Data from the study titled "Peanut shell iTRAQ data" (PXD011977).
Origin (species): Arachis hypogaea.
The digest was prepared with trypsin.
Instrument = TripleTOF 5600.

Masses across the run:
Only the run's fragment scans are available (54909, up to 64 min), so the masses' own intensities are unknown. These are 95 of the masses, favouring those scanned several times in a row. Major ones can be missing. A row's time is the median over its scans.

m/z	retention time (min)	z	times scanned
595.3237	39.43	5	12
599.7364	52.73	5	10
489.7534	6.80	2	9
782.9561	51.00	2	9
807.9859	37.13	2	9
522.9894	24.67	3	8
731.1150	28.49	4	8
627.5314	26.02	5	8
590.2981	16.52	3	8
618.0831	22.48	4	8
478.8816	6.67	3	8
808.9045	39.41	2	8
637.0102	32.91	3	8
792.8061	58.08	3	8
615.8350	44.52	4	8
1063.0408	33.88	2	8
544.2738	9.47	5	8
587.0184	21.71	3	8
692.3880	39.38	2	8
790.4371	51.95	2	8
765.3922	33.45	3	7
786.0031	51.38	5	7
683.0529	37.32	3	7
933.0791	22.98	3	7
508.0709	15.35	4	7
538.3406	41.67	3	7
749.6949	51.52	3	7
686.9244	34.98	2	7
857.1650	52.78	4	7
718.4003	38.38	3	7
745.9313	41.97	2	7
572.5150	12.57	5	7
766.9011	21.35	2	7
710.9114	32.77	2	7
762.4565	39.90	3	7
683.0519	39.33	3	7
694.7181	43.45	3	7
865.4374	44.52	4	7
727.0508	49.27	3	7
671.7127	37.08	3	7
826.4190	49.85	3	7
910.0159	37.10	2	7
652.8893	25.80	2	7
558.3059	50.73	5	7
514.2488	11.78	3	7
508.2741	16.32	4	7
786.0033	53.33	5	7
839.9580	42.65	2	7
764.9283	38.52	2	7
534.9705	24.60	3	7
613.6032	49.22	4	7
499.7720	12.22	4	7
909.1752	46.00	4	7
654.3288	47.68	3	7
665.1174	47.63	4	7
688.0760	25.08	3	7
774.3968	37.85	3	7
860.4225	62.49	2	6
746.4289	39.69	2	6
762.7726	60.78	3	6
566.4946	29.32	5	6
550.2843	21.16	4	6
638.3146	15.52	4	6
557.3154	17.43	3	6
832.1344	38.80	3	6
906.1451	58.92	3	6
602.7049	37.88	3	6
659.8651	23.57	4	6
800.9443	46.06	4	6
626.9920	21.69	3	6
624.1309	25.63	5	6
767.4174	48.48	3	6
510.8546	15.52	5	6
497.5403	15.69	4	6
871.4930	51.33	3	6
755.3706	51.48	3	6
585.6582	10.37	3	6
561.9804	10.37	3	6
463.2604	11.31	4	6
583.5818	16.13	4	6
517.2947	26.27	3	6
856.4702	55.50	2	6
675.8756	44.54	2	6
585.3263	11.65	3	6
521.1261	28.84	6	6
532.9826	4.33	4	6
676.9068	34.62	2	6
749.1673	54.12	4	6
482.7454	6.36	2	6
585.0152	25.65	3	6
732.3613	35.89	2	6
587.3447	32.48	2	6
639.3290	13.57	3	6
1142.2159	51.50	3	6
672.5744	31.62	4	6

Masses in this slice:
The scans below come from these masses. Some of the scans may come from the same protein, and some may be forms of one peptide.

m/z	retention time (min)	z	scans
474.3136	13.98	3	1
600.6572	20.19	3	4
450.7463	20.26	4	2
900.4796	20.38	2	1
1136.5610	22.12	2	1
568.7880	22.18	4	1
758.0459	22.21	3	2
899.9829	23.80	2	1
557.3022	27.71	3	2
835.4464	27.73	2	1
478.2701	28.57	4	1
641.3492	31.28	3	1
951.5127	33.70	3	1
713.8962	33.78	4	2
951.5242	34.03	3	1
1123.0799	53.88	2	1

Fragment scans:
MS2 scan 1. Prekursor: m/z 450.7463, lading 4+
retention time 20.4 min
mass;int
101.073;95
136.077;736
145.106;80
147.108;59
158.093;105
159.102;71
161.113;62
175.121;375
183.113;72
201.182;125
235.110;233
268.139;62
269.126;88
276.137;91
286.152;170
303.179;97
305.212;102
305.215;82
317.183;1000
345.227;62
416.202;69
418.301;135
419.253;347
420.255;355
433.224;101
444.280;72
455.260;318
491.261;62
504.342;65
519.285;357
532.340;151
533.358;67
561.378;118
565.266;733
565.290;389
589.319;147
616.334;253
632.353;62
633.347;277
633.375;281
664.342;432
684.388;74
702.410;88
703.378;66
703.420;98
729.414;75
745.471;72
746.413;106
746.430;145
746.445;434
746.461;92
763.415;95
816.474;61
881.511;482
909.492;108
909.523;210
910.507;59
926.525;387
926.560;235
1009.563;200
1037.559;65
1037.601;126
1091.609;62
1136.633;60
Proposed peptides:
#1 [iTRAQ8plex]-RGDLYQVVDFQR: 99%
From: CN hydrolase domain-containing protein (Ahy_B10g105925, A0A444X977)
Identified fragments: 317.183: b3++ | 136.077: immonium Y | 565.266: y4 | 881.511: a5 | 746.445: b4 | 664.342: y5 | 175.121: y1 | 519.285: b6++ | 455.260: b5++ | 616.334: b3-NH3 | 909.523: b5 | 286.152: y2-NH3 | 158.093: y1-NH3 | 305.212: whole tag | 433.224: y3-NH3 | 303.179: y2 | 763.415: y6 | 729.414: b4-NH3 | 1037.559: b6 | 1136.633: b7

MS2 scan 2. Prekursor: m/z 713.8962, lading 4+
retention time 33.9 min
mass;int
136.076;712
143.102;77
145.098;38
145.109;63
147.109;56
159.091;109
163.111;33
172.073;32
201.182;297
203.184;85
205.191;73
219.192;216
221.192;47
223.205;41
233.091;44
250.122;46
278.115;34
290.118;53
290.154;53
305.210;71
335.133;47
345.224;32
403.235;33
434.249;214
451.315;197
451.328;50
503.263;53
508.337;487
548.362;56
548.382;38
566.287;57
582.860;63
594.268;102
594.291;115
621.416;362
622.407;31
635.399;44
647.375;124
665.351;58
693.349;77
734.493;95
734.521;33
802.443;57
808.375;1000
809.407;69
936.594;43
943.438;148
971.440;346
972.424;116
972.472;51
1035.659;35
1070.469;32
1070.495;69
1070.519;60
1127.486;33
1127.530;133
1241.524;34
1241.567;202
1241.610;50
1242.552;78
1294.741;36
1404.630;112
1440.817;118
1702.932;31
Proposed peptides:
#1 [iTRAQ8plex]-K[iTRAQ8plex]AQVEEFYVITWDSPK[iTRAQ8plex]: 99%
From: Photosystem I reaction center subunit II, chloroplastic (Ahy_B09g095808, A0A444XGJ6)
Identified fragments: 136.076: immonium Y | 451.315: y1 | 647.375: b6++ | 1440.817: b7 | 159.091: immonium W | 305.210: whole tag | 582.860: b5++ | 802.443: b8++ | 548.362: y2 | 635.399: y3 | 936.594: b3 | 1035.659: b4 | 1702.932: b9
Probable second peptide in the scan: [iTRAQ8plex]-EC[Carbamidomethyl]VDYVGNYLLGK[iTRAQ8plex]/3 at m/z 713.38, with 508.337: y2 | 621.416: y3 | 693.349: b3 | 808.375: b4 | 1070.495: b6 | 1241.567: b8 | 1404.630: b9

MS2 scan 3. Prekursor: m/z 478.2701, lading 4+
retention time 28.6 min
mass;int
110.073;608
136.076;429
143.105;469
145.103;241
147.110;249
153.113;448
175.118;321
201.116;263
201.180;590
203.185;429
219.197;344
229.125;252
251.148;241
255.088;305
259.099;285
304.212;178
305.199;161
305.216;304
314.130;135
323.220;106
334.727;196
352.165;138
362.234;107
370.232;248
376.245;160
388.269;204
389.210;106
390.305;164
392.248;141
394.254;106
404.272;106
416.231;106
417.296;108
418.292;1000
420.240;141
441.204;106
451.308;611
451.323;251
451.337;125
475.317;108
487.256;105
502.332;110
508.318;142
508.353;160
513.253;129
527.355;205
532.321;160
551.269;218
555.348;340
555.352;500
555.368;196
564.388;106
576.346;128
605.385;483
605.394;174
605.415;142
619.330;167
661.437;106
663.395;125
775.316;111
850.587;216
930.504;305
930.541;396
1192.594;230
Proposed peptides:
#1 [iTRAQ8plex]-IHLFDM[Oxidation]DIPGK[iTRAQ8plex]: 98%
From: CN hydrolase domain-containing protein (Ahy_B10g105925, A0A444X977)
Identified fragments: 418.292: b1 | 110.073: immonium H | 555.352: b2 | 930.541: b5 | 305.216: whole tag | 451.323: y1 | 1192.594: b7 | 527.355: a2 | 334.727: b3++ | 605.394: y3 | 390.305: a1

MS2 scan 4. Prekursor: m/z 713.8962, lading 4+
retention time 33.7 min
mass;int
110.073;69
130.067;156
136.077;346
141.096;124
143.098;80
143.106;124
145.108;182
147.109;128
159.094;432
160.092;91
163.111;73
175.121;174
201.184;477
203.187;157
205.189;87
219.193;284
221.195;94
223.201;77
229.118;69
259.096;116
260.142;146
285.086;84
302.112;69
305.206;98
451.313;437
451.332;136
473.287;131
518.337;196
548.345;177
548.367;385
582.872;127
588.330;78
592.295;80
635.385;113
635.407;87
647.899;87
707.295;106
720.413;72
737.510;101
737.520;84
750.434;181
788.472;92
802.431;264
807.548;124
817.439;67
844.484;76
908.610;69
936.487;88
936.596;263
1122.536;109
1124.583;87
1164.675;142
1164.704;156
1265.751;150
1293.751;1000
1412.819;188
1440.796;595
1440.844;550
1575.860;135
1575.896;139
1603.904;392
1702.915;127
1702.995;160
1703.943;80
Same precursor as scan 2 and at about the same time. Shared peaks include that scan's b3, b5++, b7, y1, y2 and y3.
Proposed peptides:
#1 [iTRAQ8plex]-K[iTRAQ8plex]AQVEEFYVITWDSPK[iTRAQ8plex]: 99%
From: Photosystem I reaction center subunit II, chloroplastic (Ahy_B09g095808, A0A444XGJ6)
Identified fragments: 1293.751: b6 | 1440.844: b7 | 451.313: y1 | 159.094: immonium W | 1603.904: b8 | 548.367: y2 | 136.077: immonium Y | 936.596: b3 | 518.337: b4++ | 750.434: y4 | 1702.995: b9 | 1164.704: b5 | 1575.896: a8 | 582.872: b5++ | 737.510: b1 | 635.407: y3 | 302.112: WD internal | 229.118: VE internal | 908.610: a3

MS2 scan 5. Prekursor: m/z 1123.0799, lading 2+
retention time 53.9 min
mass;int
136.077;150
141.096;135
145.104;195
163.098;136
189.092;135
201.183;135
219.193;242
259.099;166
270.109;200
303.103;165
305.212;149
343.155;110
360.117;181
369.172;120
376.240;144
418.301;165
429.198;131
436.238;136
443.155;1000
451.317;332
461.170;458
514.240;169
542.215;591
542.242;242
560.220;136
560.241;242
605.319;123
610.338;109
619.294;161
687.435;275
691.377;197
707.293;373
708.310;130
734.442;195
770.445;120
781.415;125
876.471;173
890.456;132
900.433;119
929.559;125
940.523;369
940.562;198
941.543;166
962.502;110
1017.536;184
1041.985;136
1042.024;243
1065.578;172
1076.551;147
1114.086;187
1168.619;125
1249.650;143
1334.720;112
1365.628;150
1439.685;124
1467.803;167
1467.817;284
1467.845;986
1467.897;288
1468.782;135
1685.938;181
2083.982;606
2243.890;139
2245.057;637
Proposed peptides:
#1 [Acetyl]-MEGTVFAPALEQLEHVK[iTRAQ8plex]: 99%
From: Glycolipid transfer protein domain-containing protein (Ahy_B02g059654, A0A445AGY0)
Identified fragments: 443.155: b4-H2O | 1467.845: y10 | 461.170: b4 | 451.317: y1 | 687.435: y3 | 560.241: b5 | 734.442: y10++ | 1114.086: p-H2O++ | 360.117: b3 | 1685.938: y12 | 303.103: b2 | 305.212: whole tag | 929.559: y5

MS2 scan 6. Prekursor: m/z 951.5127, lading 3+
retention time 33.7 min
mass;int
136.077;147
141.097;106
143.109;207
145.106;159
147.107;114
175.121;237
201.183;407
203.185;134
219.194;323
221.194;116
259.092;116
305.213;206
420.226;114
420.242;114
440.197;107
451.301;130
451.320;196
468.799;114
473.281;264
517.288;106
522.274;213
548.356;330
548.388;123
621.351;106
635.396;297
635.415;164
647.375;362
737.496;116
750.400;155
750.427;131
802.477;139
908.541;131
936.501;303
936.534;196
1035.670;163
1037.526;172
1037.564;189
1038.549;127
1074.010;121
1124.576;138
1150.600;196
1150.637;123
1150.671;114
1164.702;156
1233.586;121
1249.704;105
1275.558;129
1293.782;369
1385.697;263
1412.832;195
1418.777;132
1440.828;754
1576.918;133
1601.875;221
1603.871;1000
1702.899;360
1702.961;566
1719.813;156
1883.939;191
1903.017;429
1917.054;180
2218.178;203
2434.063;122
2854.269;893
Same neutral mass as scan 2, in a different charge state and at about the same time. Shared peaks include that scan's b4, b6++, b7, b9, y1 and y3.
Proposed peptides:
#1 [iTRAQ8plex]-K[iTRAQ8plex]AQVEEFYVITWDSPK[iTRAQ8plex]: 90%
From: Photosystem I reaction center subunit II, chloroplastic (Ahy_B09g095808, A0A444XGJ6)
Identified fragments: 1603.871: b8 | 1440.828: b7 | 1702.961: b9 | 1293.782: b6 | 647.375: b6++ | 936.501: y5 | 635.396: y3 | 305.213: whole tag | 2218.178: b13 | 451.320: y1 | 1412.832: a7 | 1037.564: y6 | 1035.670: b4 | 1164.702: b5 | 136.077: immonium Y | 750.427: y4 | 908.541: b10++ | 1150.637: y7 | 468.799: b3++ | 1249.704: y8

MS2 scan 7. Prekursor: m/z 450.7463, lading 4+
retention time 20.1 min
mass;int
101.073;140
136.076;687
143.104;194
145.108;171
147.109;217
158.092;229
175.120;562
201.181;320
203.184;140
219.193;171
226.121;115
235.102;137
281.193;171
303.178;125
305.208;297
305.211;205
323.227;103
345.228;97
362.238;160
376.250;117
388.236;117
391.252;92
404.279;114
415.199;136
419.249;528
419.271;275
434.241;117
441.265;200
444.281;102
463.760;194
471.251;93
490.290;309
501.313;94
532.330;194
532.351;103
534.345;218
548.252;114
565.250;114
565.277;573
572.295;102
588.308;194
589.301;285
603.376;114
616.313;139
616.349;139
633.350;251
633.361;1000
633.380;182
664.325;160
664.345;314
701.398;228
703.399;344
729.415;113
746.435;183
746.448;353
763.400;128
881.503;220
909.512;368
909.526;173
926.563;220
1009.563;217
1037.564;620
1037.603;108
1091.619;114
The same precursor as scan 1 and at about the same time. The peaks in common include scan 1's b4, b5, b6, y1, y2, y4, y5 and y6.
Proposed peptides:
#1 [iTRAQ8plex]-RGDLYQVVDFQR: 99%
From: CN hydrolase domain-containing protein (Ahy_B10g105925, A0A444X977)
Identified fragments: 633.361: b3 | 136.076: immonium Y | 1037.564: b6 | 565.277: y4 | 175.120: y1 | 909.512: b5 | 746.448: b4 | 664.345: y5 | 158.092: y1-NH3 | 763.400: y6 | 303.178: y2 | 548.252: y4-NH3 | 729.415: b4-NH3 | 501.313: b2-NH3

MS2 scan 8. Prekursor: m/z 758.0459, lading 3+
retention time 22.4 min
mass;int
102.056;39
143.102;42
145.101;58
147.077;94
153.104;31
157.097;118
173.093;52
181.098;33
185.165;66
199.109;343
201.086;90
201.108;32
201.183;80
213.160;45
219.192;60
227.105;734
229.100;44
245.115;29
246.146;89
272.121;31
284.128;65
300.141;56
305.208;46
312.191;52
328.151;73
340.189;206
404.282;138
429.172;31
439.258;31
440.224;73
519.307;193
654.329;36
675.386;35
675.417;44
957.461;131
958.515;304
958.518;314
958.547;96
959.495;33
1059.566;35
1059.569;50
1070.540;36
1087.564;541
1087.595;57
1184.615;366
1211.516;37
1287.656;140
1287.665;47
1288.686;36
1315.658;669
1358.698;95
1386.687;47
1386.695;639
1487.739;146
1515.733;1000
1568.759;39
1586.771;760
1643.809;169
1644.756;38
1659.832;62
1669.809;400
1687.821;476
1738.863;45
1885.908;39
Proposed peptides:
#1 [iTRAQ8plex]-VDRPADEPMAEATPEIVGA: 99%
From: Small ribosomal subunit protein eS1 (Ahy_A05g024953, A0A444Z7M9)
Identified fragments: 1515.733: b11 | 1586.771: b12 | 1315.658: b9 | 1386.695: b10 | 1087.564: b7 | 1687.821: b13 | 1669.809: b13-H2O | 1184.615: b8 | 199.109: TP internal | 958.518: b6 | 340.189: PEI internal | 519.307: b2 | 1487.739: a11 | 404.282: b1 | 957.461: b15++ | 157.097: VG internal | 1358.698: a10 | 147.077: y2 | 201.086: AE internal | 246.146: y3 | 328.151: TPE internal | 440.224: DRPA internal | 185.165: IV-CO internal | 1659.832: a13 | 173.093: AT internal | 1059.569: a7 | 1287.665: a9 | 213.160: IV internal | 229.100: PM internal | 102.056: immonium E | 1568.759: b12-H2O | 1070.540: b7-NH3 | 181.098: TP-H2O internal

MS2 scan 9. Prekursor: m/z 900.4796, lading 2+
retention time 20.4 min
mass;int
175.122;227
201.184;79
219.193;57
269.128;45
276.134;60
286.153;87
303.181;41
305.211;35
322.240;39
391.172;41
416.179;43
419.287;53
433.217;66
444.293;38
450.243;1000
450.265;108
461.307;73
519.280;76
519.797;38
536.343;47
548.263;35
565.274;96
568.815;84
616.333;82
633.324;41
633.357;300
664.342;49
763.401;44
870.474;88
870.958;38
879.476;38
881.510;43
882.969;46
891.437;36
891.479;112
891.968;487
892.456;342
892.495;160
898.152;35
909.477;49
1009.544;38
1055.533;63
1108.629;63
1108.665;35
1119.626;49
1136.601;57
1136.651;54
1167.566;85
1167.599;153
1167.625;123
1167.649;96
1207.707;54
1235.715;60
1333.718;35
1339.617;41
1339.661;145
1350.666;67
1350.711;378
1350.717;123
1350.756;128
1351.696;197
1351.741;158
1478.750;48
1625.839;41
The same neutral mass as scan 1, in a different charge state and at about the same time. Recurring here: that scan's b6++, b7, y1, y2, y4, y5 and y6.
Proposed peptides:
#1 [iTRAQ8plex]-RGDLYQVVDFQR: 99%
From: CN hydrolase domain-containing protein (Ahy_B10g105925, A0A444X977)
Identified fragments: 450.243: y3 | 891.968: p-NH3++ | 633.357: b3 | 175.122: y1 | 892.495: b5-NH3 | 1339.661: y11 | 1167.625: y9 | 1350.717: b9 | 891.479: y7 | 565.274: y4 | 286.153: y2-NH3 | 568.815: b7++ | 616.333: b3-NH3 | 519.280: b6++ | 461.307: b1 | 433.217: y3-NH3 | 1235.715: b8 | 276.134: FQ internal | 1207.707: a8 | 1136.651: b7 | 664.342: y5 | 1119.626: b7-NH3 | 763.401: y6 | 303.181: y2 | 1625.839: b11 | 633.324: y10-NH3++ | 1333.718: b9-NH3 | 305.211: whole tag

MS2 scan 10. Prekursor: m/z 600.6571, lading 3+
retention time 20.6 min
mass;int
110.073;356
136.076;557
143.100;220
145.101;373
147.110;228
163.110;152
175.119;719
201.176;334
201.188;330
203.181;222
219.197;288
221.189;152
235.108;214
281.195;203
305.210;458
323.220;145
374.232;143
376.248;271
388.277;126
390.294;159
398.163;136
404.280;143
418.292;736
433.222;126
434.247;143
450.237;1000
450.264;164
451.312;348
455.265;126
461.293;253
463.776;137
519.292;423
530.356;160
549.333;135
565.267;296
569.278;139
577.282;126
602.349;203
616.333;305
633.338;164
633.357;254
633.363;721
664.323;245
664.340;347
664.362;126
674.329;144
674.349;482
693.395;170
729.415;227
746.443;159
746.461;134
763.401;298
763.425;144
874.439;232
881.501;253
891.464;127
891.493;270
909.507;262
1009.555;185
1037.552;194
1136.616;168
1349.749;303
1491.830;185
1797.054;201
The same neutral mass as scan 9, at another charge and at about the same time. Recurring here: scan 9's b3, b6++, y1, y3, y4, y5, y6 and y7.
Proposed peptides:
#1 [iTRAQ8plex]-RGDLYQVVDFQR: 99%
From: CN hydrolase domain-containing protein (Ahy_B10g105925, A0A444X977)
Identified fragments: 450.237: y3 | 633.363: b3 | 175.119: y1 | 136.076: immonium Y | 305.210: whole tag | 519.292: b6++ | 664.340: y5 | 616.333: b3-NH3 | 763.401: y6 | 565.267: y4 | 891.493: b5-H2O | 909.507: b5 | 874.439: y7-NH3 | 729.415: b4-NH3 | 1037.552: b6 | 1136.616: b7 | 746.443: b4 | 891.464: y7 | 433.222: y3-NH3 | 455.265: b5++

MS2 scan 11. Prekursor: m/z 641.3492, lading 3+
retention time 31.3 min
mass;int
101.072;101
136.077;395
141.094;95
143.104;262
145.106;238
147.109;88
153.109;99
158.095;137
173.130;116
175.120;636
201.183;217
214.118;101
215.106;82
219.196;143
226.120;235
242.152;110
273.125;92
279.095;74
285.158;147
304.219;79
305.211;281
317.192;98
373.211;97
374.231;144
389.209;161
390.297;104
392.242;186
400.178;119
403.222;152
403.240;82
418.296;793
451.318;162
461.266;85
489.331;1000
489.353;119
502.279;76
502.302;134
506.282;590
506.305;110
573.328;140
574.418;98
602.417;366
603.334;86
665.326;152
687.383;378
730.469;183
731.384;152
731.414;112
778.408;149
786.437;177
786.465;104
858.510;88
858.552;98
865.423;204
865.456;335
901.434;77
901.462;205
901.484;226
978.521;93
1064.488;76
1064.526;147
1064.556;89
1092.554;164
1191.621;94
Proposed peptides:
#1 [iTRAQ8plex]-IALQQYDVNAIVDR: 99%
From: Beta-adaptin-like protein (Ahy_A10g048123, A0A445B4A4)
Identified fragments: 489.331: b2 | 418.296: b1 | 175.120: y1 | 136.077: immonium Y | 687.383: y6 | 602.417: b3 | 305.211: whole tag | 901.484: y8 | 730.469: b4 | 786.437: y7 | 389.209: y3 | 285.158: VNA internal | 1064.526: y9 | 573.328: y5 | 158.095: y1-NH3 | 502.302: y4 | 390.297: a1 | 101.072: immonium Q | 214.118: VN internal | 574.418: a3 | 858.552: b5 | 273.125: y2-NH3 | 279.095: YD internal

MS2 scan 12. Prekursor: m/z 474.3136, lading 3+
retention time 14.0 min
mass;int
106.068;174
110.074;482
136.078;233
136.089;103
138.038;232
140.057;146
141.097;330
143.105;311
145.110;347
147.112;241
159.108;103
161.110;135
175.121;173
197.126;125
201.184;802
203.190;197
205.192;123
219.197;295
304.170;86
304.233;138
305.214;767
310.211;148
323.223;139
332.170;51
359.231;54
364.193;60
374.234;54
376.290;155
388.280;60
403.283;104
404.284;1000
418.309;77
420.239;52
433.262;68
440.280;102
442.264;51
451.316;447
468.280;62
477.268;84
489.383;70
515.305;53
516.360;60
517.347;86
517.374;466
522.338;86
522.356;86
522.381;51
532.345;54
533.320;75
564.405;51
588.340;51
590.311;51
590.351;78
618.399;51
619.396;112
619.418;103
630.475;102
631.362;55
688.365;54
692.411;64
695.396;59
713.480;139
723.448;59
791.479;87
Proposed peptides:
#1 [iTRAQ8plex]-VIITAPAK[iTRAQ8plex]: 98%
From: Glyceraldehyde-3-phosphate dehydrogenase (Ahy_A07g034900, A0A445CD15)
Identified fragments: 404.284: b1 | 305.214: whole tag | 517.374: b2 | 451.316: y1 | 376.290: a1 | 310.211: y3++ | 713.480: b4-H2O | 619.418: y3 | 791.479: y5 | 522.356: y2 | 489.383: a2

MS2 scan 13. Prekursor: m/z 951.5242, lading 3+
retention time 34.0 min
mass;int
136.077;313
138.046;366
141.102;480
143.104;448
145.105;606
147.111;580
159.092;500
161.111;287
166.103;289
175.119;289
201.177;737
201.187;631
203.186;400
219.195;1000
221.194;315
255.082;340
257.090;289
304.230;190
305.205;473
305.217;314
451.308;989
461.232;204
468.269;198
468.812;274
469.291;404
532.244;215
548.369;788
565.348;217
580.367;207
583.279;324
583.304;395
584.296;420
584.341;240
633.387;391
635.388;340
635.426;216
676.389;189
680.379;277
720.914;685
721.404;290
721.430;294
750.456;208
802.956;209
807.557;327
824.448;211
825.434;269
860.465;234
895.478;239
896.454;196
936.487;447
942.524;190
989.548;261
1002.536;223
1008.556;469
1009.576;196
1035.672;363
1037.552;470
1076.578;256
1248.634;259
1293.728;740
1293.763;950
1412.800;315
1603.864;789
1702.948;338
The same neutral mass as scan 2, at another charge and at about the same time. Shared peaks include that scan's b4, b9 and y2.
Proposed peptides:
#1 [iTRAQ8plex]-K[iTRAQ8plex]AQVEEFYVITWDSPK[iTRAQ8plex]: 99%
From: Photosystem I reaction center subunit II, chloroplastic (Ahy_B09g095808, A0A444XGJ6)
Identified fragments: 1293.763: b6 | 1603.864: b8 | 548.369: y2 | 720.914: b7++ | 159.092: immonium W | 1037.552: y6 | 1035.672: b4 | 1702.948: b9 | 136.077: immonium Y | 468.812: b3++

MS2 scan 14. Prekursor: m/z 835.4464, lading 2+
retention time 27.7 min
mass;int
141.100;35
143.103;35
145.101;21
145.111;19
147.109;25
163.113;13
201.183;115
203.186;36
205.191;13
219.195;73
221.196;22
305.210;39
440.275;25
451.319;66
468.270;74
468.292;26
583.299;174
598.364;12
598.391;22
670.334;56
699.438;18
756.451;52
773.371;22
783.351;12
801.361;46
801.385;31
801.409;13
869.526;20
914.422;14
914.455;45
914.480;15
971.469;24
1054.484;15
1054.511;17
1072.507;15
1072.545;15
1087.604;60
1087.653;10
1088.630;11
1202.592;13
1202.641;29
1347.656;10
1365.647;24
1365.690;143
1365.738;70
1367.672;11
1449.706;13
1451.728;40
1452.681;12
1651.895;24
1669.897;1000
Proposed peptides:
#1 [iTRAQ8plex]-YDSMLGTFK[iTRAQ8plex]: 99%
From: Glyceraldehyde-3-phosphate dehydrogenase (Ahy_A07g034900, A0A445CD15)
Identified fragments: 1669.897: p | 583.299: b2 | 468.270: b1 | 451.319: y1 | 1087.604: y7 | 670.334: b3 | 756.451: y4 | 914.455: b5 | 305.210: whole tag | 801.385: b4 | 1202.641: y8 | 440.275: a1 | 971.469: b6 | 598.391: y2 | 869.526: y5 | 699.438: y3 | 1054.511: b7-H2O | 1072.545: b7 | 783.351: b4-H2O

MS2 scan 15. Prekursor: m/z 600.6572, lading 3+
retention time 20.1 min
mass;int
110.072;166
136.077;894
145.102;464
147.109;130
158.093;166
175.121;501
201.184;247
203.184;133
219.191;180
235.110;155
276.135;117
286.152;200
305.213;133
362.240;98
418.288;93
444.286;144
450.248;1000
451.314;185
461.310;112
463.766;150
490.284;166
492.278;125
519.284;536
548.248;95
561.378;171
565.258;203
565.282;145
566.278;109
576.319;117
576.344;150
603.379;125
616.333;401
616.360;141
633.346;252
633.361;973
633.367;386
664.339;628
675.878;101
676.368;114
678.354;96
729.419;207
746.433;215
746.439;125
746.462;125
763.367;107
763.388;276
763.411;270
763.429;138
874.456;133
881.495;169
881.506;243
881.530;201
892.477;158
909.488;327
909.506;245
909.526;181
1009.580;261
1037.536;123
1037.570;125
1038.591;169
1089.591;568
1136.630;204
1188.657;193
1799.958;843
Same precursor as scan 10 and at about the same time. Shared peaks include that scan's b5, b6, b6++, b7, y1, y3, y5 and y6.
Proposed peptides:
#1 [iTRAQ8plex]-RGDLYQVVDFQR: 99%
From: CN hydrolase domain-containing protein (Ahy_B10g105925, A0A444X977)
Identified fragments: 450.248: y3 | 633.361: b3 | 136.077: immonium Y | 1799.958: p | 664.339: y5 | 519.284: b6++ | 175.121: y1 | 616.333: b3-NH3 | 763.411: y6 | 909.506: b5 | 881.506: a5 | 729.419: b4-NH3 | 1136.630: b7 | 286.152: y2-NH3 | 158.093: y1-NH3 | 892.477: b5-NH3 | 565.282: y4 | 305.213: whole tag | 874.456: y7-NH3 | 1037.570: b6 | 746.439: b4 | 276.135: FQ internal | 461.310: b1 | 675.878: b9++ | 548.248: y4-NH3

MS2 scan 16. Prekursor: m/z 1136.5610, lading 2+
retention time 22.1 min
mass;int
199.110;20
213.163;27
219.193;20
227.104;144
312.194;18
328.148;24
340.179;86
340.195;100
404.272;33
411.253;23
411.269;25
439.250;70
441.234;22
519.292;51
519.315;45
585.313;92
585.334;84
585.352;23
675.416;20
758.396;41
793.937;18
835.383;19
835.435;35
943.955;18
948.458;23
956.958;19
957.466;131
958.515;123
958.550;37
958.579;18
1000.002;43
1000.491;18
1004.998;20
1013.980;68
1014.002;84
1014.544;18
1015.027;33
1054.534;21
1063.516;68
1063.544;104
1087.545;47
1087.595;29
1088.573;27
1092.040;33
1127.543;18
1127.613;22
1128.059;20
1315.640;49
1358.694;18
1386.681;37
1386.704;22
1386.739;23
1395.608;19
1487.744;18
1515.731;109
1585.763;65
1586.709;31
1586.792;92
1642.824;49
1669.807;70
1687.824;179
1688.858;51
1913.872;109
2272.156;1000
The same neutral mass as scan 8, at another charge and at about the same time. The peaks in common include that scan's b2, b6, b9, b10, b11, b12, b13 and b15++.
Proposed peptides:
#1 [iTRAQ8plex]-VDRPADEPMAEATPEIVGA: 99%
From: Small ribosomal subunit protein eS1 (Ahy_A05g024953, A0A444Z7M9)
Identified fragments: 2272.156: p | 1687.824: b13 | 957.466: b15++ | 958.515: b6 | 1515.731: b11 | 1063.544: b17++ | 1586.792: b12 | 1014.002: b16++ | 585.334: y6 | 1669.807: b13-H2O | 1315.640: b9 | 519.315: b2 | 1092.040: b18++ | 328.148: TPE internal | 948.458: b15-H2O++ | 441.234: TPEI internal | 1386.704: b10 | 1054.534: b17-H2O++ | 1128.059: p-NH3++ | 675.416: b3 | 1004.998: b16-H2O++ | 1487.744: a11

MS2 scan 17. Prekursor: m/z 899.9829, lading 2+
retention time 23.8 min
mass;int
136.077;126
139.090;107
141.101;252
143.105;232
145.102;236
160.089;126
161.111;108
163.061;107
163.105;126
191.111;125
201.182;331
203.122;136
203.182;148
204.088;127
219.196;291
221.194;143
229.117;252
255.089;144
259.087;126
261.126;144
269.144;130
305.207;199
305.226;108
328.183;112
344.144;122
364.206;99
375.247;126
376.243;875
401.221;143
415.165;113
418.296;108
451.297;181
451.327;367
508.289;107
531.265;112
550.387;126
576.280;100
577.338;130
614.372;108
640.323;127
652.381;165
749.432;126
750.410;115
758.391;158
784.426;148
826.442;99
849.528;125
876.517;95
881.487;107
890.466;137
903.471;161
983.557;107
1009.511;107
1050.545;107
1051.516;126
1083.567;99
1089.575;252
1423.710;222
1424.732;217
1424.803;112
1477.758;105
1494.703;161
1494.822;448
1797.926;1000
Proposed peptides:
#1 [iTRAQ8plex]-APYIFSSDYK[iTRAQ8plex]: 90%
From: Beta-adaptin-like protein (Ahy_A10g048123, A0A445B4A4)
Identified fragments: 376.243: b1 | 903.471: y5 | 136.077: immonium Y | 614.372: y2 | 1050.545: y6 | 983.557: b6

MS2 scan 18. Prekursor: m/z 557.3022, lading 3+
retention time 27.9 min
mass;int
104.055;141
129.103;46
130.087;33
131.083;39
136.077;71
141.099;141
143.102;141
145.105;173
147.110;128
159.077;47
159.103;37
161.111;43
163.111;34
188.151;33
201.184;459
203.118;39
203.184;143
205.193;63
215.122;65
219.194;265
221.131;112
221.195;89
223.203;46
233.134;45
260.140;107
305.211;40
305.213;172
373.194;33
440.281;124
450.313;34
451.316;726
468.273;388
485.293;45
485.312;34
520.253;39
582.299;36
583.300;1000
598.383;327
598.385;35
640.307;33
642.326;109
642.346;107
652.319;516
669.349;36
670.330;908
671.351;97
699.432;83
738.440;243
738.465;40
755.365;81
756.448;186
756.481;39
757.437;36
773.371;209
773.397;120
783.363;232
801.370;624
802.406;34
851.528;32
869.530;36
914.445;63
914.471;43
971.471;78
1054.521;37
The same neutral mass as scan 14, at another charge and at about the same time. The peaks in common include scan 14's b4, b5, b6, y1, y2, y3, y4 and y5.
Proposed peptides:
#1 [iTRAQ8plex]-YDSMLGTFK[iTRAQ8plex]: 99%
From: Glyceraldehyde-3-phosphate dehydrogenase (Ahy_A07g034900, A0A445CD15)
Identified fragments: 583.300: b2 | 670.330: b3 | 451.316: y1 | 801.370: b4 | 652.319: b3-H2O | 468.273: b1 | 738.440: y4-H2O | 783.363: b4-H2O | 773.371: a4 | 756.448: y4 | 104.055: immonium M | 440.281: a1 | 642.346: a3 | 699.432: y3 | 971.471: b6 | 136.077: immonium Y | 914.445: b5 | 305.211: whole tag | 1054.521: b7-H2O | 869.530: y5 | 598.385: y2 | 851.528: y5-H2O

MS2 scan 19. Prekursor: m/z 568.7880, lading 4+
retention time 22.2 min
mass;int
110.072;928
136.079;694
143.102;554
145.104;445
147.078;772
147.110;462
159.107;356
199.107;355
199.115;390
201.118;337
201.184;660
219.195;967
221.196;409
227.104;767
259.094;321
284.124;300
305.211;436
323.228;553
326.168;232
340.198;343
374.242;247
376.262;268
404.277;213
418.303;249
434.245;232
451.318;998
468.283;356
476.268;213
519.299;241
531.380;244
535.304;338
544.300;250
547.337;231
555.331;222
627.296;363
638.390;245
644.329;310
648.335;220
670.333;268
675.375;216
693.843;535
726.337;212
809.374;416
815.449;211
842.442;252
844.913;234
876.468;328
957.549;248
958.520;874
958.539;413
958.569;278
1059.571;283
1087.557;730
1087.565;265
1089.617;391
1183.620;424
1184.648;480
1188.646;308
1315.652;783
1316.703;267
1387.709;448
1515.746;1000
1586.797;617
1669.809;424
The same neutral mass as scan 8, at another charge and at about the same time. Recurring here: scan 8's b1, b2, b6, b7, b9, b11, b12 and y2.
Proposed peptides:
#1 [iTRAQ8plex]-VDRPADEPMAEATPEIVGA: 99%
From: Small ribosomal subunit protein eS1 (Ahy_A05g024953, A0A444Z7M9)
Identified fragments: 1515.746: b11 | 958.520: b6 | 1315.652: b9 | 147.078: y2 | 1586.797: b12 | 693.843: b10++ | 305.211: whole tag | 1669.809: b13-H2O | 284.124: PAD internal | 1059.571: a7 | 1087.565: b7 | 519.299: b2 | 404.277: b1

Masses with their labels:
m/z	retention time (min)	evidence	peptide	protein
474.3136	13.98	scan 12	[iTRAQ8plex]-VIITAPAK[iTRAQ8plex]	Glyceraldehyde-3-phosphate dehydrogenase (A0A445CD15)
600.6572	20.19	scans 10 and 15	[iTRAQ8plex]-RGDLYQVVDFQR	CN hydrolase domain-containing protein (A0A444X977)
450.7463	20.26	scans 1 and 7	[iTRAQ8plex]-RGDLYQVVDFQR	CN hydrolase domain-containing protein (A0A444X977)
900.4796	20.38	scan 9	[iTRAQ8plex]-RGDLYQVVDFQR	CN hydrolase domain-containing protein (A0A444X977)
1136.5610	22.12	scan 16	[iTRAQ8plex]-VDRPADEPMAEATPEIVGA	Small ribosomal subunit protein eS1 (A0A444Z7M9)
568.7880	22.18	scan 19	[iTRAQ8plex]-VDRPADEPMAEATPEIVGA	Small ribosomal subunit protein eS1 (A0A444Z7M9)
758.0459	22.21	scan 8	[iTRAQ8plex]-VDRPADEPMAEATPEIVGA	Small ribosomal subunit protein eS1 (A0A444Z7M9)
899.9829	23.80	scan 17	[iTRAQ8plex]-APYIFSSDYK[iTRAQ8plex]	Beta-adaptin-like protein (A0A445B4A4)
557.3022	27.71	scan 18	[iTRAQ8plex]-YDSMLGTFK[iTRAQ8plex]	Glyceraldehyde-3-phosphate dehydrogenase (A0A445CD15)
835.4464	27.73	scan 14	[iTRAQ8plex]-YDSMLGTFK[iTRAQ8plex]	Glyceraldehyde-3-phosphate dehydrogenase (A0A445CD15)
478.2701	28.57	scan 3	[iTRAQ8plex]-IHLFDM[Oxidation]DIPGK[iTRAQ8plex]	CN hydrolase domain-containing protein (A0A444X977)
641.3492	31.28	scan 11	[iTRAQ8plex]-IALQQYDVNAIVDR	Beta-adaptin-like protein (A0A445B4A4)
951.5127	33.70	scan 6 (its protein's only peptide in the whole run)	[iTRAQ8plex]-K[iTRAQ8plex]AQVEEFYVITWDSPK[iTRAQ8plex]	Photosystem I reaction center subunit II, chloroplastic (A0A444XGJ6) (rests on one peptide)
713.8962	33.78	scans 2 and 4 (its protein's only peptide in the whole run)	[iTRAQ8plex]-K[iTRAQ8plex]AQVEEFYVITWDSPK[iTRAQ8plex]	Photosystem I reaction center subunit II, chloroplastic (A0A444XGJ6) (rests on one peptide)
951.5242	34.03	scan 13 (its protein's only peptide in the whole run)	[iTRAQ8plex]-K[iTRAQ8plex]AQVEEFYVITWDSPK[iTRAQ8plex]	Photosystem I reaction center subunit II, chloroplastic (A0A444XGJ6) (rests on one peptide)
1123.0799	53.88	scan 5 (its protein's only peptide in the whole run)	[Acetyl]-MEGTVFAPALEQLEHVK[iTRAQ8plex]	Glycolipid transfer protein domain-containing protein (A0A445AGY0) (rests on one peptide)

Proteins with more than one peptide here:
- Scans 1, 3, 7, 9, 10 and 15: 2 peptides of CN hydrolase domain-containing protein (Ahy_B10g105925, A0A444X977). These scans cover residues 217-227 and 369-380 of its 384 residues.
- Scans 11 and 17: 2 peptides of Beta-adaptin-like protein (Ahy_A10g048123, A0A445B4A4). These scans cover residues 363-372 and 430-443 of its 874 residues.
- Scans 12, 14 and 18: 2 peptides of Glyceraldehyde-3-phosphate dehydrogenase (Ahy_A07g034900, A0A445CD15). These scans cover residues 132-140 and 203-210 of its 452 residues.